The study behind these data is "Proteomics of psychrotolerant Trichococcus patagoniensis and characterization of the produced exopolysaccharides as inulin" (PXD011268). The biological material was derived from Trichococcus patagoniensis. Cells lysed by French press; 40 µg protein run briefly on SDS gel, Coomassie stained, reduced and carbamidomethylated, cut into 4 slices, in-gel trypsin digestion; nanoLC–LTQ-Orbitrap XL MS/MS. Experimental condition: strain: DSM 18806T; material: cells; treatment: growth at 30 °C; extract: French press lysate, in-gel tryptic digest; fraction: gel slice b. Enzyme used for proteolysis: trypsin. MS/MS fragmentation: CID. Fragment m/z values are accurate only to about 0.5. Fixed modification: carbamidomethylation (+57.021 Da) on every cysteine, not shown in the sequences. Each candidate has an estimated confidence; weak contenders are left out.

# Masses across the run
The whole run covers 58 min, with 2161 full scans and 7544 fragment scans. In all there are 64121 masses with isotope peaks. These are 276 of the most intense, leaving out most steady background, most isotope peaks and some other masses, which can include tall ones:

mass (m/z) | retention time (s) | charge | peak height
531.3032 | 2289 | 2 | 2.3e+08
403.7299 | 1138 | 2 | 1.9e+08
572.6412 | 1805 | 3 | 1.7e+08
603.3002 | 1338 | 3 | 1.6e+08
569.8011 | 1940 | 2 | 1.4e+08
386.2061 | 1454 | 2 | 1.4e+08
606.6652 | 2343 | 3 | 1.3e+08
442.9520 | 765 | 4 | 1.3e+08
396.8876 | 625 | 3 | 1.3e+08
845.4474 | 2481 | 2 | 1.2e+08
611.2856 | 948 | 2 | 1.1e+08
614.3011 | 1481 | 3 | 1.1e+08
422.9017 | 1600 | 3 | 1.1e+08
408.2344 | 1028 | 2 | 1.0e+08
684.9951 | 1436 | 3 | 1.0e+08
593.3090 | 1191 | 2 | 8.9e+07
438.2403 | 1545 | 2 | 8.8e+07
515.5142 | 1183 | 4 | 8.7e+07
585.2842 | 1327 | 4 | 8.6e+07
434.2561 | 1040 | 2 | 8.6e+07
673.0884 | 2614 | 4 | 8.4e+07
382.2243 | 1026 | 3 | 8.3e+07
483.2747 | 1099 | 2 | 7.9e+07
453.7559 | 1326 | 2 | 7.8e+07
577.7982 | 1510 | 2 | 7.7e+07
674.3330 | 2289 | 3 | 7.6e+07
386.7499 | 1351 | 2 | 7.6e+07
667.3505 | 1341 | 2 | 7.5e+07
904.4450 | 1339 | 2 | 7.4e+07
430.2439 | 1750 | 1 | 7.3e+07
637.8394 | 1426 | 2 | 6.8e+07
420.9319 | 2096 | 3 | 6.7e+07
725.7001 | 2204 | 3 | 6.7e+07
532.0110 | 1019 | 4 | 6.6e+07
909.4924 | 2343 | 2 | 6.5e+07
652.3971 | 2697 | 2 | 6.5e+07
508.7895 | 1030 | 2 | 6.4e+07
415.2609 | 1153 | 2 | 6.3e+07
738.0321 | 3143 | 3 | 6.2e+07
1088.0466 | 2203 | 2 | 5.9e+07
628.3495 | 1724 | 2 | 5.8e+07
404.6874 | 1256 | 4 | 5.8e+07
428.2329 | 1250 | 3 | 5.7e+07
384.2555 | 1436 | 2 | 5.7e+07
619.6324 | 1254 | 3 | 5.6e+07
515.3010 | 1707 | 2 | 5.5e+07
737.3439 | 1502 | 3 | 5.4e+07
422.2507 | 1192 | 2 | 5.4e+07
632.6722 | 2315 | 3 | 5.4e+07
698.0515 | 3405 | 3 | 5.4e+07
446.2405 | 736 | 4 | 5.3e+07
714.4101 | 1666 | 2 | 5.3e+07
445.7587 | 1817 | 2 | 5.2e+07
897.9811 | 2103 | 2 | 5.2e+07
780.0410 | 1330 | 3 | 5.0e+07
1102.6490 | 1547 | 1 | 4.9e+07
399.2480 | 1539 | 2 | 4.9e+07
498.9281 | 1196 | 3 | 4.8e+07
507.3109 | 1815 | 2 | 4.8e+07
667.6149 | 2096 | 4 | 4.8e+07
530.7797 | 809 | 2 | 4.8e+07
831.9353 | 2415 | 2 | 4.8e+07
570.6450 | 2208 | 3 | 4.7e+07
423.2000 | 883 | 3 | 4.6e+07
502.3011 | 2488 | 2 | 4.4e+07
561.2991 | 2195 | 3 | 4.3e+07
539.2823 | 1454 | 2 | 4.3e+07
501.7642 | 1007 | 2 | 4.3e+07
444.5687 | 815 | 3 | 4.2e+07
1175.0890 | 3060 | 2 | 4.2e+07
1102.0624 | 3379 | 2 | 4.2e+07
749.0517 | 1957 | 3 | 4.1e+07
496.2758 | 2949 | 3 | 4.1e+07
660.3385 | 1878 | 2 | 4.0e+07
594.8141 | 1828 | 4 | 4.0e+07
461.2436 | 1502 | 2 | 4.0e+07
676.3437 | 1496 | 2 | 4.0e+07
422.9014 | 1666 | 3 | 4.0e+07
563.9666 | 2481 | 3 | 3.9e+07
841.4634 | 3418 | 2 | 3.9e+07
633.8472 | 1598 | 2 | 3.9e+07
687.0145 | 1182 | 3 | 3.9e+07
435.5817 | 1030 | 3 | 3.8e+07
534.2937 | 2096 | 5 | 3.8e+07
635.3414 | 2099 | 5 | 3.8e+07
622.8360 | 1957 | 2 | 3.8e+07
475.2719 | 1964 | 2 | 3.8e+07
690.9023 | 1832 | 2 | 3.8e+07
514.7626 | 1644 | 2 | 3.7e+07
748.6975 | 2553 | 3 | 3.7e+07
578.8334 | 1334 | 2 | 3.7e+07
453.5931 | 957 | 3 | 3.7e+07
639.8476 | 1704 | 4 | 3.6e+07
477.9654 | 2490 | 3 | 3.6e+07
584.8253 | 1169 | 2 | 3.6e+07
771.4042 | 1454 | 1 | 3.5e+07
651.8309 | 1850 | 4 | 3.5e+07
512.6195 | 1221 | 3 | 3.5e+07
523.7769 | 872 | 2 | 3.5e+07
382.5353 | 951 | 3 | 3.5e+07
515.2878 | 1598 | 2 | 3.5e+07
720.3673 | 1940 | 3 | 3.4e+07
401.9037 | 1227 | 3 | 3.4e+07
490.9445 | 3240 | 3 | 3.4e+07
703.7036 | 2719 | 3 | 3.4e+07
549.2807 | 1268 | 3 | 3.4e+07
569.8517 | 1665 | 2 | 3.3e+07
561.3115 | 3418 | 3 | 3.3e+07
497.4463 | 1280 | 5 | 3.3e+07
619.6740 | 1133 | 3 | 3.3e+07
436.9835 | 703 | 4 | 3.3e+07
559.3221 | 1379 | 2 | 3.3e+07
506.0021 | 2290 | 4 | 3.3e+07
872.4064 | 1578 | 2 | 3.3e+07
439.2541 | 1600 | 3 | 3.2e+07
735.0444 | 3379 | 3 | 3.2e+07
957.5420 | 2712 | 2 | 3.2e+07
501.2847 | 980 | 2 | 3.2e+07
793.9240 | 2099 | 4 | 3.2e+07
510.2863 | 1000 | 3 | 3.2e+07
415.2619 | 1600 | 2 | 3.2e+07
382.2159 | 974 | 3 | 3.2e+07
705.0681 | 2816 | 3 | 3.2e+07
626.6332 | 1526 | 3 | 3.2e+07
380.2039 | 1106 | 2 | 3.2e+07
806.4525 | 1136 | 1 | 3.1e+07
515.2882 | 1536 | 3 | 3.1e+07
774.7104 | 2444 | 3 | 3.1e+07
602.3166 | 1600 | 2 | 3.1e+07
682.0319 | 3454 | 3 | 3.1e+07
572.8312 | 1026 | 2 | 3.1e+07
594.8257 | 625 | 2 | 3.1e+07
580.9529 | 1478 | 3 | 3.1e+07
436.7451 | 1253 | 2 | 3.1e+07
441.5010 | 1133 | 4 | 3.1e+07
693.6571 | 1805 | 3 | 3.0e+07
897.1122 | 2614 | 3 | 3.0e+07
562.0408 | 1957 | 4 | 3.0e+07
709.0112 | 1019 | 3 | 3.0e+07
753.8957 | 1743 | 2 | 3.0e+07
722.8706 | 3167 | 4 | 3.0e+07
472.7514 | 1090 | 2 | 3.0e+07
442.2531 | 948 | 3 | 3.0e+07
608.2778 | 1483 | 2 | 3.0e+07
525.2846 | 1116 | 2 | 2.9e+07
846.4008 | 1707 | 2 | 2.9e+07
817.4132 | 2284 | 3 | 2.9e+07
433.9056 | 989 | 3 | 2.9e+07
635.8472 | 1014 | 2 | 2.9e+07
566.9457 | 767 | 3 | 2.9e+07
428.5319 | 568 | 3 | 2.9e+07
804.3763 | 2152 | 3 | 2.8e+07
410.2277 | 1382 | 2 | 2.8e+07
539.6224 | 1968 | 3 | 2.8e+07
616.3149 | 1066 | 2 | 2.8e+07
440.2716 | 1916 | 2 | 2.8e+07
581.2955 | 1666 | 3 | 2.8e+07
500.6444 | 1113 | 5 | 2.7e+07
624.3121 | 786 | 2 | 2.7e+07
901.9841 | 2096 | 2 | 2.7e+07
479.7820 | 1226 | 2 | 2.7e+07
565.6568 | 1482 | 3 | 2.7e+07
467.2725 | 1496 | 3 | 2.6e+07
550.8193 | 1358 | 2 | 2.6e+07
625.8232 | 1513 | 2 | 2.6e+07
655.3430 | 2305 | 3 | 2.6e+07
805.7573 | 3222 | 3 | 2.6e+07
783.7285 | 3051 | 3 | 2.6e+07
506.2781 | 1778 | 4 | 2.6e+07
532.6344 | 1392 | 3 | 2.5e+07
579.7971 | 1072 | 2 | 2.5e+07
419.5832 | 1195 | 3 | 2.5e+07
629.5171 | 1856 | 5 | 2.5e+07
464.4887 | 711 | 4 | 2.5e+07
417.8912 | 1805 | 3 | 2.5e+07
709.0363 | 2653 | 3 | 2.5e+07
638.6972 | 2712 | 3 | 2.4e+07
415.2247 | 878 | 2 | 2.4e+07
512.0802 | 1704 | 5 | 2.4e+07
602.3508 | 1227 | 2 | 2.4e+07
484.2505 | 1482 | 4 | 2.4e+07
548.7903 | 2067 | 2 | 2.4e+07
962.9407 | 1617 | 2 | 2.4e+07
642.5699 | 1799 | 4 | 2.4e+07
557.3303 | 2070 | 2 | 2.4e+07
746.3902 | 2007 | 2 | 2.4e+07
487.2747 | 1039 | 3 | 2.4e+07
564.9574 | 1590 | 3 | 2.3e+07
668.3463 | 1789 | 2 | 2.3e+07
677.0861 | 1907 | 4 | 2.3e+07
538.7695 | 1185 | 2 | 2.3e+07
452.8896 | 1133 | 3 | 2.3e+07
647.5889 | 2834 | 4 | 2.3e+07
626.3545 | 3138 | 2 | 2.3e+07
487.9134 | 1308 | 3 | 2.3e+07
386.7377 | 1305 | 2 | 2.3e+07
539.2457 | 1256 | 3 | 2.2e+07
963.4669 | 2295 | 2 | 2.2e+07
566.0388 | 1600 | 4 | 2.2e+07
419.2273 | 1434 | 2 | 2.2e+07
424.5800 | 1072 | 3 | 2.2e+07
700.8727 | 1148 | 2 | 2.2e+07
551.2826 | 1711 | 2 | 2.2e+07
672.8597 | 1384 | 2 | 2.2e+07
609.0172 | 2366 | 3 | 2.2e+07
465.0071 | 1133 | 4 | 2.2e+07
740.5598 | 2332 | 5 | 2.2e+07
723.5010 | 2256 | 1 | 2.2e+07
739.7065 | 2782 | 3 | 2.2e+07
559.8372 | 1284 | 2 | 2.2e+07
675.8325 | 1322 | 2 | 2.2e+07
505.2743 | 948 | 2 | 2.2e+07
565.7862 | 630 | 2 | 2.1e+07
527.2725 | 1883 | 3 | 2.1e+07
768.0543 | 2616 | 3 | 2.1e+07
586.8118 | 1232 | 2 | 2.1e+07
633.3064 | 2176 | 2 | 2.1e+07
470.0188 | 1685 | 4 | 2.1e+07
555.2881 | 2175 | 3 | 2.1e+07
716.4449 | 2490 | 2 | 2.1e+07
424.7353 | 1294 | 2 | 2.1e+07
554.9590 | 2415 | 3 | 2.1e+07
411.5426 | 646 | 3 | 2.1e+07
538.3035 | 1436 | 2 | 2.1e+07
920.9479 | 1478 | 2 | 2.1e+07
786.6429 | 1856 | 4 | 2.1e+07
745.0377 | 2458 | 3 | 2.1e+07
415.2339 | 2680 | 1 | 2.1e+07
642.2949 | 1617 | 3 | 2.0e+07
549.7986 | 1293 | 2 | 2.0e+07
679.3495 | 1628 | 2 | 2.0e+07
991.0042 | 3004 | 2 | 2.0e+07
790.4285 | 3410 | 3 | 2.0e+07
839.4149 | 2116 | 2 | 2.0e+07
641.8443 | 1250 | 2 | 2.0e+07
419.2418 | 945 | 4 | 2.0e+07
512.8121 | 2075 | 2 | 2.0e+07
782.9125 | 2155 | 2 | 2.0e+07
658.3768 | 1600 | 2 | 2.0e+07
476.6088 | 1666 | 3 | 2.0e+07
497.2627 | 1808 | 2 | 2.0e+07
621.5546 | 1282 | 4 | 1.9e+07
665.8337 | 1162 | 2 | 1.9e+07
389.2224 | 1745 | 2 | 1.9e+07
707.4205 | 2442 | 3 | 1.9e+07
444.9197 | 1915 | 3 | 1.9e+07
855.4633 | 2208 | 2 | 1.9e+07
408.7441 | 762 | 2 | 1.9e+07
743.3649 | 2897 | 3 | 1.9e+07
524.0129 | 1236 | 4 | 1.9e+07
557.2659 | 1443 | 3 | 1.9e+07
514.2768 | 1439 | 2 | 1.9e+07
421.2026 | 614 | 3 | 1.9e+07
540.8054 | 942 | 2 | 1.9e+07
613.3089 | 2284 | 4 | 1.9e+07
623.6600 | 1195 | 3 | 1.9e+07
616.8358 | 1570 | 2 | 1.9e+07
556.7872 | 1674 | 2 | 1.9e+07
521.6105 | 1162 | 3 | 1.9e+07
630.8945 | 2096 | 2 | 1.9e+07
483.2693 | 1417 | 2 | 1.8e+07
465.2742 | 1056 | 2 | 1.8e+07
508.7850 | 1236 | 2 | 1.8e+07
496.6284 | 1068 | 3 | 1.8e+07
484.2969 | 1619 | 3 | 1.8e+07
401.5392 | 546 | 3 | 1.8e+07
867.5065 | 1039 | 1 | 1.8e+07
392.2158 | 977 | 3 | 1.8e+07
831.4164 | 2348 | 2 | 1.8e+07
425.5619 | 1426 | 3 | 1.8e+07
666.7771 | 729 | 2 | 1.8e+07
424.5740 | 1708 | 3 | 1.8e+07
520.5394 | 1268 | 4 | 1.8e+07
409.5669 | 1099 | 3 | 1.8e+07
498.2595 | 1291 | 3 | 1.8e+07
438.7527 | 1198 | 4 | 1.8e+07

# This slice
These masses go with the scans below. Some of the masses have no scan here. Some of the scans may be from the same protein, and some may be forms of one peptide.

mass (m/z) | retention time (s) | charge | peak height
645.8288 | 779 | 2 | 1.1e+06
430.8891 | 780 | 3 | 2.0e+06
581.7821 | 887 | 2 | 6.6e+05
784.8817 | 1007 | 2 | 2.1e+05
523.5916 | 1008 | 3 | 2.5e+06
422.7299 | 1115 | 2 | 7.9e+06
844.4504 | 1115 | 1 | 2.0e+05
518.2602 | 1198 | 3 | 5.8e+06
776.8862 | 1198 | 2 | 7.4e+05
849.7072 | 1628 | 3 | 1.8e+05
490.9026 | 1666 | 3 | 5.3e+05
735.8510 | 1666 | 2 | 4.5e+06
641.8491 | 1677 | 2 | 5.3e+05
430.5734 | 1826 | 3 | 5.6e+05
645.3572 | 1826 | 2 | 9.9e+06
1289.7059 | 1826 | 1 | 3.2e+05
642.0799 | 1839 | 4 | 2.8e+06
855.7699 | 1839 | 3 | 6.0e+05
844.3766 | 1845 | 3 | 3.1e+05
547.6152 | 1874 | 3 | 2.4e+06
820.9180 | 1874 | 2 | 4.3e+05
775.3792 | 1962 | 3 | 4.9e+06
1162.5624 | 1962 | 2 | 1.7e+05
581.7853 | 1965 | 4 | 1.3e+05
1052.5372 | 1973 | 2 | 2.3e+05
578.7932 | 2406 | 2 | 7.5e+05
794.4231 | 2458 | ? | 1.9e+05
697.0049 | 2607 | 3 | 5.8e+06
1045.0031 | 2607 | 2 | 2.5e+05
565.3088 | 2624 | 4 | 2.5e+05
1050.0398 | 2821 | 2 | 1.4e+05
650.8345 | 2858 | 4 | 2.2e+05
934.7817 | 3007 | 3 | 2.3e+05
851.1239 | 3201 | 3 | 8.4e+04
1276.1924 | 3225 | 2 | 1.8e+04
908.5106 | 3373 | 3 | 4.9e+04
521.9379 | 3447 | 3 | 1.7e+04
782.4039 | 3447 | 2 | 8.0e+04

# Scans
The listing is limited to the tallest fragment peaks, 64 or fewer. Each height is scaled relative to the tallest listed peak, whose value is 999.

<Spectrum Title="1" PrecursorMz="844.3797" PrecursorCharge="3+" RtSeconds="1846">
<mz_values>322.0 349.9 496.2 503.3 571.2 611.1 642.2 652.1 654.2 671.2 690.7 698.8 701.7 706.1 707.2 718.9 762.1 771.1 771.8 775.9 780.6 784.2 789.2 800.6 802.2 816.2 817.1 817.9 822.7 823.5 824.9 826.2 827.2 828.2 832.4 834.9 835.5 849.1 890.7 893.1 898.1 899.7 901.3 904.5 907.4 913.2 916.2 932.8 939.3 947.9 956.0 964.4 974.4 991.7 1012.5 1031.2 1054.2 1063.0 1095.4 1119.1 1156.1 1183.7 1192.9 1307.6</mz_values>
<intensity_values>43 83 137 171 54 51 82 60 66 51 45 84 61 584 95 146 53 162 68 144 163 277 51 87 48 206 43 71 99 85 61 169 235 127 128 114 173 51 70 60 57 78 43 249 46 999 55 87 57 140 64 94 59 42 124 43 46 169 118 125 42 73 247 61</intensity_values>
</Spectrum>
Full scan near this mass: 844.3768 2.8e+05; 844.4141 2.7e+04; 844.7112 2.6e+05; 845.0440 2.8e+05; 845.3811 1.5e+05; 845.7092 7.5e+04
Best candidate: GYWTETNGERIEMEEPSNNFK (prob. 99%)
Protein: UDP-galactopyranose mutase (C8U37_10244, A0A2T5IQ39)
Explained peaks: 913.2 (b(15)^2+), 706.1 (y(6)), 784.2 (b(13)^2+), 904.5 (b(15)-18^2+), 1192.9 (b(20)^2+), 835.5 (y(7)), 771.1 (y(19)^3+), 718.9 (b(12)^2+), 947.9 (y(16)^2+), 1012.5 (y(17)^2+), 1095.4 (y(9)), 707.2 (y(6) isotope), 964.4 (y(8)), 654.2 (b(11)^2+), 1307.6 (b(11)), 849.1 (b(14)^2+), 1156.1 (y(19)^2+)

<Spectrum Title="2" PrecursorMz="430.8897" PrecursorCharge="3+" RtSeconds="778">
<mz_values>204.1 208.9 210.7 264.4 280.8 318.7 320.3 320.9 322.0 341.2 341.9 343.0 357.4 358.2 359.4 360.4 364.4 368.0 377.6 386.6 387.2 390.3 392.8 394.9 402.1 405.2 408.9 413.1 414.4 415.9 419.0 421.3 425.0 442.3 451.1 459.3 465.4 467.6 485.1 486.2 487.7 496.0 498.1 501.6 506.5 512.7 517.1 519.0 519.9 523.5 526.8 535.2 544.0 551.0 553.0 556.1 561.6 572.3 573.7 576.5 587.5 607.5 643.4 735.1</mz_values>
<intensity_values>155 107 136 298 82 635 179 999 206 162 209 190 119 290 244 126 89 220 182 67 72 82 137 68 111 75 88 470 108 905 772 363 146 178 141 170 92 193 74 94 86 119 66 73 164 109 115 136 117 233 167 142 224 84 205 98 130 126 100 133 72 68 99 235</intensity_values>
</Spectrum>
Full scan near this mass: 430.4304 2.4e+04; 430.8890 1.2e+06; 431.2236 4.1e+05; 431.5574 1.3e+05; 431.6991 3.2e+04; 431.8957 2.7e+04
Best candidate: KINSLSEEADGK (prob. 99%)
Protein: Formate--tetrahydrofolate ligase (fhs, A0A2T5IKT3)
Explained peaks: 415.9 (y(8)-18^2+), 204.1 (y(2)), 519.0 (y(5)), 643.4 (b(6)), 390.3 (y(4)), 386.6 (b(7)^2+)

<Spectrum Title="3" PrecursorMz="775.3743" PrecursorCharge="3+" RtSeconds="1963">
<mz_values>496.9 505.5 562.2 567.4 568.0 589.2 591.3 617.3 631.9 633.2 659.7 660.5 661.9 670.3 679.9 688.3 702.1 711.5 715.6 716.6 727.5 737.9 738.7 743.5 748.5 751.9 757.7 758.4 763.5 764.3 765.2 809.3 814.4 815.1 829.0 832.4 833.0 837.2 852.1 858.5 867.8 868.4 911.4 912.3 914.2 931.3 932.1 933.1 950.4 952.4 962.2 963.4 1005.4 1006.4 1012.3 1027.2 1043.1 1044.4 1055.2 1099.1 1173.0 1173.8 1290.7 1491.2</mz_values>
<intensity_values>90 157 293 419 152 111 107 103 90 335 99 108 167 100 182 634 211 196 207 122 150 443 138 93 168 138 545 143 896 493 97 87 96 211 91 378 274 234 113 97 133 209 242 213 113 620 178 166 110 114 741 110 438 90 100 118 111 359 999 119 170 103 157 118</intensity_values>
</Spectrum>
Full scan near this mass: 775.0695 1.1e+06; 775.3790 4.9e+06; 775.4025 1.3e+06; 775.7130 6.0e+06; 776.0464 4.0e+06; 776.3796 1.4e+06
Best candidate: QSGETSFLVLEKENEAGGLCR (prob. 99%)
Protein: UDP-galactopyranose mutase (C8U37_10244, A0A2T5IQ39)
Explained peaks: 1055.2 (y(19)^2+), 962.2 (y(17)^2+), 688.3 (y(12)^2+), 931.3 (b(9)-18), 737.9 (y(13)^2+), 1005.4 (y(9)), 567.4 (y(10)^2+), 832.4 (b(8)-18), 633.2 (y(6)), 562.2 (y(5)), 911.4 (y(16)^2+), 868.4 (y(15)^2+), 932.1 (b(9)-18 isotope), 660.5 (b(12)^2+), 1006.4 (y(9) isotope), 631.9 (y(11)^2+)

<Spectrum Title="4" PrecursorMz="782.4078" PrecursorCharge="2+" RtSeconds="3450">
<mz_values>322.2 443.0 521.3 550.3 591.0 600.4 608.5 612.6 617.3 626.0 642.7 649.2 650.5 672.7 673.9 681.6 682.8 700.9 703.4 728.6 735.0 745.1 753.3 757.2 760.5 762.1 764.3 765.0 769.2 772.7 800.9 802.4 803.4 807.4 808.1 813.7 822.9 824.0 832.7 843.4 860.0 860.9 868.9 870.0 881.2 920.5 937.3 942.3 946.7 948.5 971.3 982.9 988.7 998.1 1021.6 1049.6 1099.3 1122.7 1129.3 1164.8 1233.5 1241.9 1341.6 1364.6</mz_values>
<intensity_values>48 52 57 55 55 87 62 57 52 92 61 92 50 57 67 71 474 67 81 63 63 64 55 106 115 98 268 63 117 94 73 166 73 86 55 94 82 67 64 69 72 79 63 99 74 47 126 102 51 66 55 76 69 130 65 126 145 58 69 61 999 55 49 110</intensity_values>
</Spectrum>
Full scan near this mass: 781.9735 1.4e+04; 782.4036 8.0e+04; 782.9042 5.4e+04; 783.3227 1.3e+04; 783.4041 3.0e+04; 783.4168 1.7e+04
Best candidate: AQMPDTLLQMLFR (prob. 99%)
Protein: Pyruvate carboxylase (C8U37_10548, A0A2T5IMW3)
Explained peaks: 1233.5 (y(10)), 682.8 (y(11)^2+), 998.1 (b(9)), 1364.6 (y(11)), 757.2 (b(7)), 626.0 (b(6)-18), 807.4 (y(6)), 1129.3 (b(10)), 1021.6 (y(8)), 617.3 (y(10)^2+), 322.2 (y(2)), 920.5 (y(7))

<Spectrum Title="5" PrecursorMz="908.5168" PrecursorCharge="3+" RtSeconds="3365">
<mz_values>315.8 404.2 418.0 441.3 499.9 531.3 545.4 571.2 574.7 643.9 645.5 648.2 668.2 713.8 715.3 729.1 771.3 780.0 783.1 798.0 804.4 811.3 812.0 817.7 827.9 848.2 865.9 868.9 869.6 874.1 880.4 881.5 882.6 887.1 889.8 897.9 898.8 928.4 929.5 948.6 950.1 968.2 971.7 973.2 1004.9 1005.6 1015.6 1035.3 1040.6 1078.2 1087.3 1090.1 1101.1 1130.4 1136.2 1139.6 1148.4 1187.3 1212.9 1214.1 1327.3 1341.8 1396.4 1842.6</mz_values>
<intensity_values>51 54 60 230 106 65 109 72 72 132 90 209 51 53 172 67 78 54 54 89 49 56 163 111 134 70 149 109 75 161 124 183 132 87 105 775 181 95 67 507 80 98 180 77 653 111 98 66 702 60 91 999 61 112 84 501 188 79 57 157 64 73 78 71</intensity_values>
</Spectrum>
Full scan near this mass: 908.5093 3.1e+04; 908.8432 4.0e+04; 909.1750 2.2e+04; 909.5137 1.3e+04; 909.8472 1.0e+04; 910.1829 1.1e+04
Best candidate: IGAGFVVALTGDILTM(ox)PGLPKEPAALR (prob. 99%)
Protein: Formate--tetrahydrofolate ligase (fhs, A0A2T5IKT3)
Explained peaks: 1090.1 (y(21)^2+), 897.9 (y(17)^2+), 1040.6 (y(20)^2+), 1004.9 (y(19)^2+), 948.6 (y(18)^2+), 1139.6 (y(22)^2+), 441.3 (y(8)^2+), 881.5 (y(8)), 715.3 (b(8)), 812.0 (y(15)^2+), 865.9 (b(18)^2+), 827.9 (b(17)-18^2+), 882.6 (y(8) isotope), 545.4 (b(6)), 869.6 (y(16)^2+)

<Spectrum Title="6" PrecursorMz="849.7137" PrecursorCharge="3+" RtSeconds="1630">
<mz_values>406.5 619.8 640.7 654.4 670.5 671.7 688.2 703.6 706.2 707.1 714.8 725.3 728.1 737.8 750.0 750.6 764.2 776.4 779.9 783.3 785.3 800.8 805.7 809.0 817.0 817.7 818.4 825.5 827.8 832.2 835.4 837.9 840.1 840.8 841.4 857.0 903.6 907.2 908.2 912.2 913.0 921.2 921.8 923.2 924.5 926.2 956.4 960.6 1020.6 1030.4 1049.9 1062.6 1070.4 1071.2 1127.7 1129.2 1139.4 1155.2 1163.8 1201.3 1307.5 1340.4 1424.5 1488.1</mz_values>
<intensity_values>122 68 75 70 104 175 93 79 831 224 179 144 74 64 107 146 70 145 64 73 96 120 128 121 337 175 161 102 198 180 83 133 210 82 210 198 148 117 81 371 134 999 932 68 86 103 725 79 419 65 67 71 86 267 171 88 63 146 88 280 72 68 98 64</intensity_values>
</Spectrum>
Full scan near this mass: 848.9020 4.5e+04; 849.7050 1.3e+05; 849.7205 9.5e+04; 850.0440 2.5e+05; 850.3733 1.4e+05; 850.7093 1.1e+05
Against scan 1, the neutral mass is about 16.00 Da heavier. Recurring here: that scan's b(11), b(11)^2+, y(6) and y(7). Shifted by that mass, divided by the ion's charge: that scan's b(14)^2+ to 857.0, b(15)^2+ to 921.2, b(20)^2+ to 1201.3, y(16)^2+ to 956.4, y(17)^2+ to 1020.6.
Best candidate: GYWTETNGERIEM(ox)EEPSNNFK (prob. 99%)
Protein: UDP-galactopyranose mutase (C8U37_10244, A0A2T5IQ39)
Explained peaks: 921.2 (b(15)^2+), 706.2 (y(6)), 956.4 (y(16)^2+), 1020.6 (y(17)^2+), 1201.3 (b(20)^2+), 1071.2 (y(18)^2+), 707.1 (y(6) isotope), 857.0 (b(14)^2+), 1127.7 (b(19)^2+), 818.4 (y(7)-17), 1155.2 (y(19)-18^2+), 776.4 (y(19)^3+), 1070.4 (b(18)^2+), 835.4 (y(7)), 783.3 (b(13)-18^2+), 1307.5 (b(11)), 654.4 (b(11)^2+)

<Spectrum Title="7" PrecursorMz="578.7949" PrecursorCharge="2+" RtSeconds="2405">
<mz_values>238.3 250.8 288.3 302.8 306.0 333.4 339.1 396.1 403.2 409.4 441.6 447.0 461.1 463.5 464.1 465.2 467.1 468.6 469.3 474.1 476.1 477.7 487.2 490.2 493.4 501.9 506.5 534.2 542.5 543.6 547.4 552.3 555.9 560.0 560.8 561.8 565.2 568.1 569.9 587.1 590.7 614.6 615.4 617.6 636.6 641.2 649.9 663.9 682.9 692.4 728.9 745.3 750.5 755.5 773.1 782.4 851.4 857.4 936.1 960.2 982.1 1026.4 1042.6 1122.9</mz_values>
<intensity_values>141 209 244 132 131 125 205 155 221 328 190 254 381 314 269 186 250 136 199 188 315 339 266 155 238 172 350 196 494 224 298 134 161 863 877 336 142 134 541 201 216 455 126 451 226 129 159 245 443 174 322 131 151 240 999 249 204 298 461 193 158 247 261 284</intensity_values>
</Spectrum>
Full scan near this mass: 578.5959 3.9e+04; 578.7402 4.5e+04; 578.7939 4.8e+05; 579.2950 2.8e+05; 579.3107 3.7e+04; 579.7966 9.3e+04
Best candidate: YGYGELWLR (prob. 99%)
Protein: UDP-galactopyranose mutase (C8U37_10244, A0A2T5IQ39)
Explained peaks: 773.1 (y(6)), 936.1 (y(7)), 682.9 (b(6)), 587.1 (y(4)), 474.1 (y(3)), 982.1 (b(8)), 468.6 (y(7)^2+)

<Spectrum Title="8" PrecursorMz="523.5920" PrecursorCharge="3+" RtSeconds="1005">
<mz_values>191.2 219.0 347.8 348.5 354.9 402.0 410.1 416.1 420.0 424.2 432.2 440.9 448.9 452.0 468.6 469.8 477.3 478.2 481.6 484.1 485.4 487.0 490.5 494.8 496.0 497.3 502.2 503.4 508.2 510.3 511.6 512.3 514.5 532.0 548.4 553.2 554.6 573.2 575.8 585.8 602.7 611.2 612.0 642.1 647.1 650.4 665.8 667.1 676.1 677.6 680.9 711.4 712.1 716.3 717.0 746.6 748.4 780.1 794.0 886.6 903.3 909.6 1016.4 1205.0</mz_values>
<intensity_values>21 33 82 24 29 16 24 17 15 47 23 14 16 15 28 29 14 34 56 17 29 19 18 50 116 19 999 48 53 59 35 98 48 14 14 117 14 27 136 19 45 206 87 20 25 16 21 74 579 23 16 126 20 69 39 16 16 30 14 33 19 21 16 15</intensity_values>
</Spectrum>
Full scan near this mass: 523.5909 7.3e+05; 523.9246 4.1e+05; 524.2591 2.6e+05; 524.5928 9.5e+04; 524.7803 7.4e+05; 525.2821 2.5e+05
Best candidate: M(ox)AEAIKENIEYNK (prob. 99%)
Protein: UDP-galactopyranose mutase (C8U37_10244, A0A2T5IQ39)
Explained peaks: 676.1 (y(11)^2+), 611.2 (y(10)^2+), 575.8 (y(9)^2+), 711.4 (y(12)^2+), 553.2 (y(4)), 347.8 (b(3)), 510.3 (y(8)-18^2+), 424.2 (y(3)), 219.0 (b(2)), 573.2 (b(10)^2+), 712.1 (b(12)^2+)

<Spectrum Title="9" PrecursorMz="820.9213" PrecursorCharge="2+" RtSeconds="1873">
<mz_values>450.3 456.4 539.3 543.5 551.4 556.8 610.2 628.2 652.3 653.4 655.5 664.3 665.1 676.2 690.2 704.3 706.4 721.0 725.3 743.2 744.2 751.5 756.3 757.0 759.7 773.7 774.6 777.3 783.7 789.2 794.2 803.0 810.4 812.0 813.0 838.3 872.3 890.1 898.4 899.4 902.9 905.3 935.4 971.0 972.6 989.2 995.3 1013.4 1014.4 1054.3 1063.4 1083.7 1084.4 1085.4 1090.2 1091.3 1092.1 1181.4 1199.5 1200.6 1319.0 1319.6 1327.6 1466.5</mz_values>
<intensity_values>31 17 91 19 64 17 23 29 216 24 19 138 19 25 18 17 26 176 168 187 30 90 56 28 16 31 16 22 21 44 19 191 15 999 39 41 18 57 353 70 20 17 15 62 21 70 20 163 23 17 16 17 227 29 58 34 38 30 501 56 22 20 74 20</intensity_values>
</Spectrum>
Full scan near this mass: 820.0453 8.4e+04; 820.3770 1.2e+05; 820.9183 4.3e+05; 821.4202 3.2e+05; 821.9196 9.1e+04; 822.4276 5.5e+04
Best candidate: EALKDADFVTTQFR (prob. 99%)
Protein: 6-phospho-beta-glucosidase (C8U37_11279, A0A2T5IIZ9)
Explained peaks: 812.0 (precursor-18^2+), 1199.5 (y(10)), 898.4 (y(7)), 1084.4 (y(9)), 652.3 (y(5)), 743.2 (b(7)), 721.0 (y(12)^2+), 725.3 (b(7)-18), 1013.4 (y(8)), 664.3 (y(11)^2+), 539.3 (b(5)-18), 751.5 (y(6)), 1327.6 (y(11)), 989.2 (b(9)), 899.4 (y(7) isotope), 551.4 (y(4)), 890.1 (b(8)), 756.3 (y(13)^2+), 1200.6 (y(10) isotope), 744.2 (b(7) isotope), 1181.4 (y(10)-18), 1085.4 (y(9) isotope), 628.2 (b(6)), 653.4 (y(5) isotope), 1014.4 (y(8) isotope), 610.2 (b(6)-18)

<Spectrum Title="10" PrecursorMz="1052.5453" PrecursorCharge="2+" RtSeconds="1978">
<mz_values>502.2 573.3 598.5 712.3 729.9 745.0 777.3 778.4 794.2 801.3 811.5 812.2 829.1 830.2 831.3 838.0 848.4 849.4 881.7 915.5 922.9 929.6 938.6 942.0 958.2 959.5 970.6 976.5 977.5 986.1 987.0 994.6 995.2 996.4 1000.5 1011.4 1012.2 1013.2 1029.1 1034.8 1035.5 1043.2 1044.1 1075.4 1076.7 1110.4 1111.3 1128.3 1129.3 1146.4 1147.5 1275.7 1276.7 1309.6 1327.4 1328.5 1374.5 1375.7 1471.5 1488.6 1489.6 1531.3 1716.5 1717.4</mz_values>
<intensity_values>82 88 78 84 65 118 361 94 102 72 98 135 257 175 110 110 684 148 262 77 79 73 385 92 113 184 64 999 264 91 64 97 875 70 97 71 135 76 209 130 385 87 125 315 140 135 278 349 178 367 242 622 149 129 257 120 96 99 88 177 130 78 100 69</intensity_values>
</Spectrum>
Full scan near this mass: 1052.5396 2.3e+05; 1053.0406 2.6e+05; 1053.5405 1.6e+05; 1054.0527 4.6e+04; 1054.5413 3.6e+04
Best candidate: DLNSGENVEAVKAGFANLQK (prob. 99%)
Protein: Formate--tetrahydrofolate ligase (fhs, A0A2T5IKT3)
Explained peaks: 976.5 (y(9)), 995.2 (y(19)^2+), 848.4 (y(8)), 1275.7 (y(12)), 938.6 (y(18)^2+), 1146.4 (y(11)), 777.3 (y(7)), 1128.3 (b(11)), 1075.4 (y(10)), 1111.3 (b(11)-17), 977.5 (y(9) isotope), 1327.4 (b(13)), 829.1 (b(8)), 1147.5 (y(11) isotope), 1029.1 (b(10)), 1129.3 (b(11) isotope), 1488.6 (y(14)), 1276.7 (y(12) isotope), 849.4 (y(8) isotope), 812.2 (b(8)-17), 1110.4 (b(11)-18), 1012.2 (b(10)-17), 1489.6 (y(14) isotope), 1328.5 (b(13) isotope), 745.0 (y(14)^2+), 958.2 (b(9)), 838.0 (y(16)^2+), 1716.5 (b(17)), 1375.7 (y(13) isotope), 1374.5 (y(13)), 778.4 (y(7) isotope), 1471.5 (y(14)-17), 1043.2 (precursor-18^2+), 502.2 (y(4)), 1531.3 (b(15)), 915.5 (b(18)^2+), 1013.2 (b(10)-17 isotope), 801.3 (a(8)), 1011.4 (b(10)-18), 1717.4 (b(17) isotope), 729.9 (b(7))

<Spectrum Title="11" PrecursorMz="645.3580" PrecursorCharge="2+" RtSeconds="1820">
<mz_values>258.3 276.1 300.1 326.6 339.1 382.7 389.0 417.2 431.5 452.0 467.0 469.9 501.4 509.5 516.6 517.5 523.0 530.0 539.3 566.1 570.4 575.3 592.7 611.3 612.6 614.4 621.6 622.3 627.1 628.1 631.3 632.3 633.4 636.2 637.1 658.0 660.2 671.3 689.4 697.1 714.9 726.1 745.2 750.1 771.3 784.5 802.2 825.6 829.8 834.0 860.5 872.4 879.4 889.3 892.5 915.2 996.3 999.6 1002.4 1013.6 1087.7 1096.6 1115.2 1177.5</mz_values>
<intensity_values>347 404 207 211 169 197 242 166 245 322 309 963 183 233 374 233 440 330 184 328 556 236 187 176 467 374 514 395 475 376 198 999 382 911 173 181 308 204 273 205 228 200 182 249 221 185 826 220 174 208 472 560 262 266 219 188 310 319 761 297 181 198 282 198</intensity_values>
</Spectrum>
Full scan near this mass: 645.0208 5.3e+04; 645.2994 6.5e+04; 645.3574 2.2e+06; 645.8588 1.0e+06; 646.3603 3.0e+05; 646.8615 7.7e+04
Best candidate: STVTVGLGDALTR (prob. 99%)
Protein: Formate--tetrahydrofolate ligase (fhs, A0A2T5IKT3)
Explained peaks: 632.3 (y(6)), 636.2 (precursor-18^2+), 802.2 (y(8)), 1002.4 (y(10)), 276.1 (y(2)), 633.4 (y(6) isotope), 389.0 (b(4) or y(3)), 575.3 (y(5)), 745.2 (y(7))

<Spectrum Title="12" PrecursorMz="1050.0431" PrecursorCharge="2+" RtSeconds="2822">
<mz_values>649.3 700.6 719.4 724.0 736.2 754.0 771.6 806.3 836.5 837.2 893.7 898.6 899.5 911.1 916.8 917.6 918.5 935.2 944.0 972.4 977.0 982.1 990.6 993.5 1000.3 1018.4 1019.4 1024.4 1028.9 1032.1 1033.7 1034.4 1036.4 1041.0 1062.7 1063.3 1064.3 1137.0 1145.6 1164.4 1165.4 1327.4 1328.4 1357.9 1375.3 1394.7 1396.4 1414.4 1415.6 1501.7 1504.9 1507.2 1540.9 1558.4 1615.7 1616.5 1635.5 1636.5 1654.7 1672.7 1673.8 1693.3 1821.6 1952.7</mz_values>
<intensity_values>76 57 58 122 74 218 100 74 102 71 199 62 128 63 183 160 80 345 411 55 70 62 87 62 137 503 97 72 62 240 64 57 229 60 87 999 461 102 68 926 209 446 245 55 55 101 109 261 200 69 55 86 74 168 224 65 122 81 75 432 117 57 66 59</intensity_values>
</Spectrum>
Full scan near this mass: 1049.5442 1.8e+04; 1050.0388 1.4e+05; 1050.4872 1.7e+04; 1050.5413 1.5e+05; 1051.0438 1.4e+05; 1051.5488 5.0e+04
Best candidate: IVTIGGGSSYTPELMEGFIK (prob. 99%)
Protein: 6-phospho-beta-glucosidase (C8U37_11279, A0A2T5IIZ9)
Explained peaks: 1063.3 (y(9)), 1164.4 (y(10)), 1018.4 (b(11)-18), 1064.3 (y(9) isotope), 1327.4 (y(11)), 1672.7 (y(16)), 944.0 (y(18)^2+), 935.2 (b(10)), 1414.4 (y(12)), 1328.4 (y(11) isotope), 1036.4 (b(11)), 1615.7 (y(15)), 1165.4 (y(10) isotope), 1415.6 (y(12) isotope), 893.7 (y(17)^2+), 1558.4 (y(14)), 1635.5 (b(16)), 724.0 (y(6)), 1673.8 (y(16) isotope), 1396.4 (y(12)-18), 1019.4 (b(11)-18 isotope), 1636.5 (b(16) isotope), 1654.7 (y(16)-18), 1821.6 (b(18)-18), 1616.5 (y(15) isotope), 993.5 (y(19)^2+), 1041.0 (precursor-18^2+), 1952.7 (b(19)), 1375.3 (b(14))

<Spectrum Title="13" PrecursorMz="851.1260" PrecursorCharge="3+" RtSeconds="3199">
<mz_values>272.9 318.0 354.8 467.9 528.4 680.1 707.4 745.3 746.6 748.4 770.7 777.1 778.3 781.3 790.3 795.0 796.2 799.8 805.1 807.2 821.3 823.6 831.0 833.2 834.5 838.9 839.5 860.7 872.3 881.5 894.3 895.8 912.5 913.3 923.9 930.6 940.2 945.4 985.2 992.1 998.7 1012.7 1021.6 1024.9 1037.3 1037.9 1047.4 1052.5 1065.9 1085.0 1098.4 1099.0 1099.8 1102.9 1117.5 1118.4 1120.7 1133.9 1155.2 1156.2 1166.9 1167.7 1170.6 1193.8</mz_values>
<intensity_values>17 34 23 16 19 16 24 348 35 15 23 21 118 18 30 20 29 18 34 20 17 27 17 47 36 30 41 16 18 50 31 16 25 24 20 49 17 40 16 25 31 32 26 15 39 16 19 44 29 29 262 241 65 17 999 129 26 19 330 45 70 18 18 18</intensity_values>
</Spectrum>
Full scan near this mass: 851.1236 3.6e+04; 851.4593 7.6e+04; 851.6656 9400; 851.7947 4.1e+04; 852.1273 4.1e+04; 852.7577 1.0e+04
Best candidate: AFVPLYVAEDSGIEEKIETIVTK (prob. 90%)
Protein: Formate--tetrahydrofolate ligase (fhs, A0A2T5IKT3)
Explained peaks: 1117.5 (y(20)^2+), 745.3 (y(20)^3+), 881.5 (y(16)^2+), 746.6 (b(14)^2+), 318.0 (b(3)), 1012.7 (y(18)^2+), 790.3 (b(7))

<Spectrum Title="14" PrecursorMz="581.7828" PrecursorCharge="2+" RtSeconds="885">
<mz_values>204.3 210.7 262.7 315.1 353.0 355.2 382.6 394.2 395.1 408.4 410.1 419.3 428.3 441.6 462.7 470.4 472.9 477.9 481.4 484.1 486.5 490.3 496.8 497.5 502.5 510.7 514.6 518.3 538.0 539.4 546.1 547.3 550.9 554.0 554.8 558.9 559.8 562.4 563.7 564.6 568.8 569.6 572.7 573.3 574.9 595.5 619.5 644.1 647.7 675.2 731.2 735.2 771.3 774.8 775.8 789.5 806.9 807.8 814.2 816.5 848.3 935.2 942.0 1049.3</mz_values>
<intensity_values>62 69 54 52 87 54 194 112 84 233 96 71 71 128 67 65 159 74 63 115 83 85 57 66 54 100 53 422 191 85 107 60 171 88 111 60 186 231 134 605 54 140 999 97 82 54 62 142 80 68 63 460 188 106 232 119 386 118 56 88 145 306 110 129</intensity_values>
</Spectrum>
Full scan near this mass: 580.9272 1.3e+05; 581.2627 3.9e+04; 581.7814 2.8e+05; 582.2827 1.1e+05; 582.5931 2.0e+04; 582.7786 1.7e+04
Best candidate: INSLSEEADGK (prob. 99%)
Protein: Formate--tetrahydrofolate ligase (fhs, A0A2T5IKT3)
Explained peaks: 572.7 (precursor-18^2+), 735.2 (y(7)), 935.2 (y(9)), 848.3 (y(8)), 644.1 (b(6)), 1049.3 (y(10)), 410.1 (b(4)-18), 428.3 (b(4)), 315.1 (b(3))

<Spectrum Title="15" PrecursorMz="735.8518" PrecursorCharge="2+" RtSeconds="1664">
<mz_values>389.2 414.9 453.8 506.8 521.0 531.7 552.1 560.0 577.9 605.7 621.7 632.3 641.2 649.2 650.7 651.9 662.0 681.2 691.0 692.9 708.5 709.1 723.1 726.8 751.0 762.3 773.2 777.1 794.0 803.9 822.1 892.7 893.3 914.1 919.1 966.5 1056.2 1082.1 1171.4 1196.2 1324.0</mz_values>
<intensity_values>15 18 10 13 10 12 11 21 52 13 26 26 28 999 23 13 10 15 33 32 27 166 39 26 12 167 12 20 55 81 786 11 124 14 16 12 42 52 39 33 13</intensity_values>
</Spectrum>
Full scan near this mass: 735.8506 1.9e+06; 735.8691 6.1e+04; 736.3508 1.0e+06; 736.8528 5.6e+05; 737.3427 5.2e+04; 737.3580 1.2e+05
Best candidate: VAEDYMIPYNQK (prob. 99%)
Protein: UDP-galactopyranose mutase (C8U37_10244, A0A2T5IQ39)
Explained peaks: 649.2 (y(5)), 822.1 (b(7)), 762.3 (y(6)), 709.1 (b(6)), 893.3 (y(7)), 803.9 (b(7)-18), 794.0 (a(7)), 1082.1 (b(9)), 577.9 (b(5)), 1056.2 (y(8)), 1171.4 (y(9)), 1196.2 (b(10)), 691.0 (b(6)-18), 726.8 (precursor-18^2+), 650.7 (y(10)^2+), 560.0 (b(5)-18), 919.1 (b(8))

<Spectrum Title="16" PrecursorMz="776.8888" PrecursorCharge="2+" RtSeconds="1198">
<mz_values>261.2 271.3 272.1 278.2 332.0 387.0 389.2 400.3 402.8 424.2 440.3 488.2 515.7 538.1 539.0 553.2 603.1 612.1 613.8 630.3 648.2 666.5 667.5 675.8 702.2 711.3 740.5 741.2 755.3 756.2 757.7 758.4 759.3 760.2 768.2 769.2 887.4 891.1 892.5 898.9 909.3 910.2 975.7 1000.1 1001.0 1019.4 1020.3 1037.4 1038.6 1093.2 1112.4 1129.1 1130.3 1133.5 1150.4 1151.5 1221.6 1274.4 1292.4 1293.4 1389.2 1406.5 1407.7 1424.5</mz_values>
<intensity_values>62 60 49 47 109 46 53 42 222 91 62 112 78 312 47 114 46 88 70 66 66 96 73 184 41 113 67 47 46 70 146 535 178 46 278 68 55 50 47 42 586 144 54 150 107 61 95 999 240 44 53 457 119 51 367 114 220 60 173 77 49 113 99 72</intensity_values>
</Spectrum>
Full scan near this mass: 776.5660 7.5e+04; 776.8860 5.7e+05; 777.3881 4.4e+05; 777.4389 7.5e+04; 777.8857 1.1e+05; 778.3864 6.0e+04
Relative to scan 8, this peptide measures about 15.99 Da lighter. Recurring here: scan 8's y(3), y(4), y(11)^2+ and y(12)^2+. Shifted by that mass: that scan's b(3) to 332.0.
Best candidate: MAEAIKENIEYNK (prob. 99%)
Protein: UDP-galactopyranose mutase (C8U37_10244, A0A2T5IQ39)
Explained peaks: 1037.4 (y(8)), 909.3 (y(7)), 1129.1 (b(10)), 1150.4 (y(9)), 402.8 (b(4)), 1221.6 (y(10)), 675.8 (y(11)^2+), 1292.4 (b(11)), 910.2 (y(7) isotope), 1130.3 (b(10) isotope), 1151.5 (y(9) isotope), 553.2 (y(4)), 1406.5 (b(12)), 711.3 (y(12)^2+), 488.2 (a(5)), 332.0 (b(3)), 1020.3 (y(8)-17), 424.2 (y(3)), 1293.4 (b(11) isotope), 756.2 (b(7)-17), 648.2 (y(5)-18), 261.2 (y(2)), 1019.4 (y(8)-18), 1274.4 (b(11)-18), 887.4 (b(8)), 1112.4 (b(10)-17), 1133.5 (y(9)-17), 755.3 (b(7)-18)

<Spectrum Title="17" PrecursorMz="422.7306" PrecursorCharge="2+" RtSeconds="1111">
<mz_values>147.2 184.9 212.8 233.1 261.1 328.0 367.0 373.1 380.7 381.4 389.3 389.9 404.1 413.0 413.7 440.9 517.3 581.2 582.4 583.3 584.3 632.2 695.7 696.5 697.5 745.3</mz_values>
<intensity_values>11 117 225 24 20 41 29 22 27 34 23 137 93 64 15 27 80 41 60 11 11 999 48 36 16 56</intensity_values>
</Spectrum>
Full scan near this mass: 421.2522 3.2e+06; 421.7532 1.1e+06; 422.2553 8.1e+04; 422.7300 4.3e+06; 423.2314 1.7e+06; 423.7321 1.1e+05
Best candidate: VLDINDR (prob. 98%)
Protein: Formate--tetrahydrofolate ligase (fhs, A0A2T5IKT3)
Explained peaks: 632.2 (y(5)), 212.8 (b(2)), 184.9 (a(2)), 404.1 (y(3)), 517.3 (y(4)), 745.3 (y(6)), 328.0 (b(3)), 373.1 (y(6)^2+)

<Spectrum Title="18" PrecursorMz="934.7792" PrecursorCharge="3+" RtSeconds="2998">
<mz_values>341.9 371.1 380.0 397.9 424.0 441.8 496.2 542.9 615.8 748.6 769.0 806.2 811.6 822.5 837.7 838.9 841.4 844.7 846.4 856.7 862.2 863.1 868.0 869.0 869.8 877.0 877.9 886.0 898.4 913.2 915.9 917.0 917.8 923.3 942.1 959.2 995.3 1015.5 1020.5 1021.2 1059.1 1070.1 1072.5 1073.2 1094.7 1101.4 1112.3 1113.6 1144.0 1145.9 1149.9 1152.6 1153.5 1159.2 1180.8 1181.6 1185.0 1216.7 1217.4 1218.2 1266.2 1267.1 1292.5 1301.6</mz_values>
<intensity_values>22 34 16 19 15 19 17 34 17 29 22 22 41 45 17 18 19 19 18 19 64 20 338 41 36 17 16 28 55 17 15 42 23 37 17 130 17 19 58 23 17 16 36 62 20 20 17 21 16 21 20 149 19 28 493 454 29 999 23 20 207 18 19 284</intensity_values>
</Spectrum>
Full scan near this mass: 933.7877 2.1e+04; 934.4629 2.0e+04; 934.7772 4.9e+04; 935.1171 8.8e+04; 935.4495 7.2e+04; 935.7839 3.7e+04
Best candidate: SIAVAGCNLGSEM(ox)PKDFVDWIYWK (prob. 98%)
Protein: UDP-galactopyranose mutase (C8U37_10244, A0A2T5IQ39)
Explained peaks: 1216.7 (y(20)^2+), 1180.8 (y(19)^2+), 868.0 (y(22)^3+), 1301.6 (y(22)^2+), 1266.2 (y(21)^2+), 1152.6 (y(18)^2+), 959.2 (y(15)^2+), 1072.5 (y(17)^2+), 371.1 (b(4)), 748.6 (y(11)^2+), 886.0 (b(9)), 1159.2 (b(12))

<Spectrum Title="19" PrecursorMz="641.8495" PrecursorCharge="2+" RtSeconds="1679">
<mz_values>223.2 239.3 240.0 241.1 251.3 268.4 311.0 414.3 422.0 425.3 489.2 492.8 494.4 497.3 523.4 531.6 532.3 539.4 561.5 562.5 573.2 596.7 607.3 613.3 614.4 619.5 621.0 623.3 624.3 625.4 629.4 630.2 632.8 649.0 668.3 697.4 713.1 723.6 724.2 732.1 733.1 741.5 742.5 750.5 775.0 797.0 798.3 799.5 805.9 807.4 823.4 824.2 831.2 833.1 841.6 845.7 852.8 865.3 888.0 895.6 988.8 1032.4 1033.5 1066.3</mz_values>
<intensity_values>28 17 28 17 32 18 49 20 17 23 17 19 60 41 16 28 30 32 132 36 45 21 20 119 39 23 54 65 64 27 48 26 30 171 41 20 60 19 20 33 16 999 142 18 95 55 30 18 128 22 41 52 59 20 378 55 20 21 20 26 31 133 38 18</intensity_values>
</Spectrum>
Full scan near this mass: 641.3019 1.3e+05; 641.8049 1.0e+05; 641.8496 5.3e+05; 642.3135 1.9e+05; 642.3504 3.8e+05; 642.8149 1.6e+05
Best candidate: HLPQFAETIAR (prob. 50%)
Protein: 6-phospho-beta-glucosidase (C8U37_11279, A0A2T5IIZ9), if the peptide is right
Explained peaks: 1032.4 (y(9)), 623.3 (b(5)), 823.4 (b(7)), 1033.5 (y(9) isotope), 251.3 (b(2)), 223.2 (a(2)), 807.4 (y(7))

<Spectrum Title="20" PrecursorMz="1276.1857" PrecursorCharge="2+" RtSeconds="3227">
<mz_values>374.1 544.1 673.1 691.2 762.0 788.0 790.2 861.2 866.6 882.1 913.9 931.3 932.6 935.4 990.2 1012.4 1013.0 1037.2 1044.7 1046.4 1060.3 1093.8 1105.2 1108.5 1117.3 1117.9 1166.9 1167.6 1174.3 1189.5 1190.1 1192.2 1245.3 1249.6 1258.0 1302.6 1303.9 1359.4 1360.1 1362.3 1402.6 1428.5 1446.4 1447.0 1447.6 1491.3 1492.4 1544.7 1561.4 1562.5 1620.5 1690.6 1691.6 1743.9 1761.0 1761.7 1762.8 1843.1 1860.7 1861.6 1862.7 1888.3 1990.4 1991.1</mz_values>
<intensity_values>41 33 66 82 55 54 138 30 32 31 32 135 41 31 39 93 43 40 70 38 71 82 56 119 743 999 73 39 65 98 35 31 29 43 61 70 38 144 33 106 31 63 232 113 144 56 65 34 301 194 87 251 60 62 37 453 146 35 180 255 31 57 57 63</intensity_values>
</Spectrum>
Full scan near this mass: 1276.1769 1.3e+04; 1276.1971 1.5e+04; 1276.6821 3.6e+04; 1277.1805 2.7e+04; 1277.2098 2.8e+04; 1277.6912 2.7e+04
Same neutral mass as scan 13, at another charge and at about the same time. Recurring here: scan 13's b(7), y(18)^2+ and y(20)^2+.
Best candidate: AFVPLYVAEDSGIEEKIETIVTK (prob. 99%)
Protein: Formate--tetrahydrofolate ligase (fhs, A0A2T5IKT3)
Explained peaks: 1117.9 (y(20)^2+), 1761.7 (y(16)), 1561.4 (y(14)), 1861.6 (b(17)), 1690.6 (y(15)), 1446.4 (y(13)), 1562.5 (y(14) isotope), 1860.7 (y(17)), 1762.8 (y(16) isotope), 1359.4 (y(12)), 790.2 (b(7)), 931.3 (y(8)), 1108.5 (y(20)-18^2+), 1362.3 (b(13)), 1189.5 (y(10)), 1012.4 (y(18)^2+), 1620.5 (b(15)), 691.2 (b(6)), 1093.8 (b(20)-18^2+), 1166.9 (y(21)^2+), 1060.3 (y(9)), 1302.6 (y(11)), 1174.3 (b(11)-18), 1492.4 (b(14) isotope), 1428.5 (y(13)-18), 1691.6 (y(15) isotope), 1491.3 (b(14)), 1105.2 (b(10)), 1249.6 (b(12)), 990.2 (b(9)), 1544.7 (y(14)-17), 544.1 (y(5)-17), 1862.7 (b(17) isotope), 1192.2 (b(11)), 861.2 (b(8))

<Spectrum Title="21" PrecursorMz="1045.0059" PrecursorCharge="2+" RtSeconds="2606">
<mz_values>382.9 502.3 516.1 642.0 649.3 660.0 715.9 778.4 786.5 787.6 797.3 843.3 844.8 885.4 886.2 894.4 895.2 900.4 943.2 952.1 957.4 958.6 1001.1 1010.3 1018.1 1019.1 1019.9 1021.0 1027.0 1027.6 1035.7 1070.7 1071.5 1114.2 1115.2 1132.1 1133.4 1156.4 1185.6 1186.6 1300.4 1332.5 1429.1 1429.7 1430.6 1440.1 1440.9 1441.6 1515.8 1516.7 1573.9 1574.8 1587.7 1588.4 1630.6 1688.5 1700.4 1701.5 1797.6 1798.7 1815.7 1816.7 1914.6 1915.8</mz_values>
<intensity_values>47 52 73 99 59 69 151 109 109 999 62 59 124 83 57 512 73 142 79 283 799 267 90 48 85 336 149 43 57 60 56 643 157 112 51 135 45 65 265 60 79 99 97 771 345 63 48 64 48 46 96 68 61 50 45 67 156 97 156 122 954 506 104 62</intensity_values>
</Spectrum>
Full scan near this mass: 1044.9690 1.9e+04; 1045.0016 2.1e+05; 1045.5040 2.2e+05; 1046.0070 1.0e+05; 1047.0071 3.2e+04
Best candidate: SVDVDGSPFDIGGGHFLDVR (prob. 99%)
Protein: UDP-galactopyranose mutase (C8U37_10244, A0A2T5IQ39)
Explained peaks: 787.6 (y(15)^2+), 1815.7 (b(18)), 957.4 (y(9)), 1429.7 (y(13)), 1070.7 (y(10)), 894.4 (y(17)^2+), 1816.7 (b(18) isotope), 1430.6 (y(13) isotope), 1019.1 (b(10)), 952.1 (y(18)^2+), 1185.6 (y(11)), 1071.5 (y(10) isotope), 1797.6 (b(18)-18), 1019.9 (b(10) isotope), 900.4 (y(8)), 844.8 (y(16)^2+), 1798.7 (b(18)-18 isotope), 786.5 (y(6)), 778.4 (y(15)-18^2+), 1914.6 (b(19)), 642.0 (b(7)-18), 1332.5 (y(12)), 1573.9 (y(15)), 1001.1 (b(10)-18 or y(19)^2+), 885.4 (y(17)-18^2+), 516.1 (b(5)), 660.0 (b(7)), 1574.8 (y(15) isotope), 1688.5 (y(16)), 1587.7 (b(16)), 1186.6 (y(11) isotope), 649.3 (y(5)), 843.3 (y(7)), 502.3 (y(4)), 382.9 (b(4)-18)

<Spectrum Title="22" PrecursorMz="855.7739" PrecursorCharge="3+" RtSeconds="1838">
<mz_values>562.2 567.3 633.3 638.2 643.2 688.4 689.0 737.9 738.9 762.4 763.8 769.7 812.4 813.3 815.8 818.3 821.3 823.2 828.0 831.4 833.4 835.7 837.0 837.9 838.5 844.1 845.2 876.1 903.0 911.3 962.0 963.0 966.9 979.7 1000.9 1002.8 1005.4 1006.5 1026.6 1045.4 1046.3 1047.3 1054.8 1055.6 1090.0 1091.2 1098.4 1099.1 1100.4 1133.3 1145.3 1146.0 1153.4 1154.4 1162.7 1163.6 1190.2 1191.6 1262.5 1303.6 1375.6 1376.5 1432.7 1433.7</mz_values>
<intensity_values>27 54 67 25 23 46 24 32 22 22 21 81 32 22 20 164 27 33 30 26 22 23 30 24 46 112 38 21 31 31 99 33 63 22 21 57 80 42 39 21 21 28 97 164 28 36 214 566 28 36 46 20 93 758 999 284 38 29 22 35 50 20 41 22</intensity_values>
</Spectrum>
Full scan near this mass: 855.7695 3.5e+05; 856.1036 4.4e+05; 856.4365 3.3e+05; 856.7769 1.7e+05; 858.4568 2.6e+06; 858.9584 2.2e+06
Compared with scan 3, this peptide measures about 241.20 Da heavier. Recurring here: that scan's y(5), y(6), y(9), y(12)^2+, y(13)^2+, y(17)^2+ and y(19)^2+.
Best candidate: LKQSGETSFLVLEKENEAGGLCR (prob. 99%)
Protein: UDP-galactopyranose mutase (C8U37_10244, A0A2T5IQ39)
Explained peaks: 1162.7 (y(21)^2+), 1098.4 (y(20)^2+), 818.3 (y(22)^3+), 962.0 (y(17)^2+), 1054.8 (y(19)^2+), 1153.4 (y(21)-18^2+), 769.7 (y(21)-18^3+ or y(21)-17^3+), 1005.4 (y(9)), 633.3 (y(6)), 1375.6 (y(12)), 688.4 (y(12)^2+), 1006.5 (y(9) isotope), 1432.7 (b(13)), 1026.6 (y(18)^2+), 1303.6 (b(12)), 737.9 (y(13)^2+), 562.2 (y(5)), 831.4 (b(8)), 1262.5 (y(11)), 1433.7 (b(13) isotope), 762.4 (y(7)), 1376.5 (y(12) isotope)

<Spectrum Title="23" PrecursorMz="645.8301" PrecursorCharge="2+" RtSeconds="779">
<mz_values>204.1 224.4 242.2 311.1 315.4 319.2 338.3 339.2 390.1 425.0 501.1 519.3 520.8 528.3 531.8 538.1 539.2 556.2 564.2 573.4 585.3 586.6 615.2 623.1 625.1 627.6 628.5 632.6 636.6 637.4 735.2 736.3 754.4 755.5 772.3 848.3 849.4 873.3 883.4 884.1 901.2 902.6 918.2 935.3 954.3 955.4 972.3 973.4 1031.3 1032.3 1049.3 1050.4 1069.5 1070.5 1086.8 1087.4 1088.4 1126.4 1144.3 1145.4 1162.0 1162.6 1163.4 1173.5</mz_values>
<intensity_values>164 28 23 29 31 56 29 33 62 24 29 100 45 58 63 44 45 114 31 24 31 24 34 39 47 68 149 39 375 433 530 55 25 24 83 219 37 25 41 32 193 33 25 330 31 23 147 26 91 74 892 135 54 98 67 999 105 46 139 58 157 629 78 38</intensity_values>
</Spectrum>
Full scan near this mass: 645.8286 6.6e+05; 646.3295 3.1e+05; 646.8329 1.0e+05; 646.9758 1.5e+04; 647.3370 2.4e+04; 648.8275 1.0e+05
Same neutral mass as scan 2, in a different charge state and at about the same time. The peaks in common include scan 2's y(2), y(4) and y(5).
Best candidate: KINSLSEEADGK (prob. 99%)
Protein: Formate--tetrahydrofolate ligase (fhs, A0A2T5IKT3)
Explained peaks: 1087.4 (b(10)), 1049.3 (y(10)), 1162.6 (y(11)), 735.2 (y(7)), 636.6 (precursor-18^2+), 935.3 (y(9)), 848.3 (y(8)), 901.2 (b(8)), 204.1 (y(2)), 972.3 (b(9)), 1144.3 (b(11)), 1050.4 (y(10) isotope), 556.2 (b(5)), 1088.4 (b(10) isotope), 519.3 (y(5)), 1070.5 (b(10)-17), 1031.3 (y(10)-18), 772.3 (b(7)), 1163.4 (y(11) isotope), 390.1 (y(4)), 528.3 (a(5)), 319.2 (y(3)), 736.3 (y(7) isotope), 1069.5 (b(10)-18), 625.1 (b(6)-18), 1126.4 (b(11)-18), 539.2 (b(5)-17), 538.1 (b(5)-18), 883.4 (b(8)-18), 849.4 (y(8) isotope), 339.2 (b(3)-17), 954.3 (b(9)-18), 501.1 (y(5)-18), 973.4 (b(9) isotope), 754.4 (b(7)-18), 242.2 (b(2))

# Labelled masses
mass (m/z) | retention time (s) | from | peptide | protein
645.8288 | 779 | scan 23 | KINSLSEEADGK | fhs
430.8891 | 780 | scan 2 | KINSLSEEADGK | fhs
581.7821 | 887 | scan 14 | INSLSEEADGK | fhs
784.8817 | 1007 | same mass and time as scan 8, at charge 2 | M(ox)AEAIKENIEYNK | UDP-galactopyranose mutase (A0A2T5IQ39)
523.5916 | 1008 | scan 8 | M(ox)AEAIKENIEYNK | UDP-galactopyranose mutase (A0A2T5IQ39)
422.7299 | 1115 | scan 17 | VLDINDR | fhs
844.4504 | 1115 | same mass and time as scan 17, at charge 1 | VLDINDR | fhs
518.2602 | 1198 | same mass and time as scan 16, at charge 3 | MAEAIKENIEYNK | UDP-galactopyranose mutase (A0A2T5IQ39)
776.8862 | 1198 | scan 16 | MAEAIKENIEYNK | UDP-galactopyranose mutase (A0A2T5IQ39)
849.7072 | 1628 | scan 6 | GYWTETNGERIEM(ox)EEPSNNFK | UDP-galactopyranose mutase (A0A2T5IQ39)
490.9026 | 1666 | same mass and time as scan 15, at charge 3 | VAEDYMIPYNQK | UDP-galactopyranose mutase (A0A2T5IQ39)
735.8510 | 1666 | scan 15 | VAEDYMIPYNQK | UDP-galactopyranose mutase (A0A2T5IQ39)
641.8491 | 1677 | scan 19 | HLPQFAETIAR (uncertain) | 6-phospho-beta-glucosidase (A0A2T5IIZ9), if the peptide is right
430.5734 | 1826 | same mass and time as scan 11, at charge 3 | STVTVGLGDALTR | fhs
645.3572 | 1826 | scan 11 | STVTVGLGDALTR | fhs
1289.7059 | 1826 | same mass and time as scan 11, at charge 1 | STVTVGLGDALTR | fhs
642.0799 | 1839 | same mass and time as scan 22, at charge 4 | LKQSGETSFLVLEKENEAGGLCR | UDP-galactopyranose mutase (A0A2T5IQ39)
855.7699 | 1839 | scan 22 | LKQSGETSFLVLEKENEAGGLCR | UDP-galactopyranose mutase (A0A2T5IQ39)
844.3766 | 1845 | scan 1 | GYWTETNGERIEMEEPSNNFK | UDP-galactopyranose mutase (A0A2T5IQ39)
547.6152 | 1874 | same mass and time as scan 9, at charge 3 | EALKDADFVTTQFR | 6-phospho-beta-glucosidase (A0A2T5IIZ9)
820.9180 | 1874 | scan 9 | EALKDADFVTTQFR | 6-phospho-beta-glucosidase (A0A2T5IIZ9)
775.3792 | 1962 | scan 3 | QSGETSFLVLEKENEAGGLCR | UDP-galactopyranose mutase (A0A2T5IQ39)
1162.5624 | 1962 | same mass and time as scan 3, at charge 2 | QSGETSFLVLEKENEAGGLCR | UDP-galactopyranose mutase (A0A2T5IQ39)
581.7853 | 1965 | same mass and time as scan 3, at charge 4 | QSGETSFLVLEKENEAGGLCR | UDP-galactopyranose mutase (A0A2T5IQ39)
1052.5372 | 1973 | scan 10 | DLNSGENVEAVKAGFANLQK | fhs
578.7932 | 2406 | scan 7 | YGYGELWLR | UDP-galactopyranose mutase (A0A2T5IQ39)
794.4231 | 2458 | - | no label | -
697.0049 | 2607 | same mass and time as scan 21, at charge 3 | SVDVDGSPFDIGGGHFLDVR | UDP-galactopyranose mutase (A0A2T5IQ39)
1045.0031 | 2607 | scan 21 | SVDVDGSPFDIGGGHFLDVR | UDP-galactopyranose mutase (A0A2T5IQ39)
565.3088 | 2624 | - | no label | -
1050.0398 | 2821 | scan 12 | IVTIGGGSSYTPELMEGFIK | 6-phospho-beta-glucosidase (A0A2T5IIZ9)
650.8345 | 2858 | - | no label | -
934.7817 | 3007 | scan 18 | SIAVAGCNLGSEM(ox)PKDFVDWIYWK | UDP-galactopyranose mutase (A0A2T5IQ39)
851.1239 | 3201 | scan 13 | AFVPLYVAEDSGIEEKIETIVTK | fhs
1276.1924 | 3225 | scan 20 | AFVPLYVAEDSGIEEKIETIVTK | fhs
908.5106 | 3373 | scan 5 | IGAGFVVALTGDILTM(ox)PGLPKEPAALR | fhs
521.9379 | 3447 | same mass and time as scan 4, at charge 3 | AQMPDTLLQMLFR | Pyruvate carboxylase (A0A2T5IMW3)
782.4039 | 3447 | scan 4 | AQMPDTLLQMLFR | Pyruvate carboxylase (A0A2T5IMW3)

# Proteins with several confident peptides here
- Scans 1, 3, 6, 7, 8, 15, 16, 18, 21 and 22: 8 peptides of UDP-galactopyranose mutase (C8U37_10244, A0A2T5IQ39). These scans cover residues 19-61, 116-139, 144-155, 205-226 and 322-342 of its 412 residues.
- Scans 2, 5, 10, 11, 13, 14, 17, 20 and 23: 7 peptides of Formate--tetrahydrofolate ligase (fhs, A0A2T5IKT3). These scans cover residues 44-55, 72-84, 166-172, 344-363, 434-456 and 519-545 of its 558 residues.
- Scans 9 and 12: 2 peptides of 6-phospho-beta-glucosidase (C8U37_11279, A0A2T5IIZ9). These scans cover residues 7-26 and 76-89 of its 458 residues. Scan 19 may belong here too.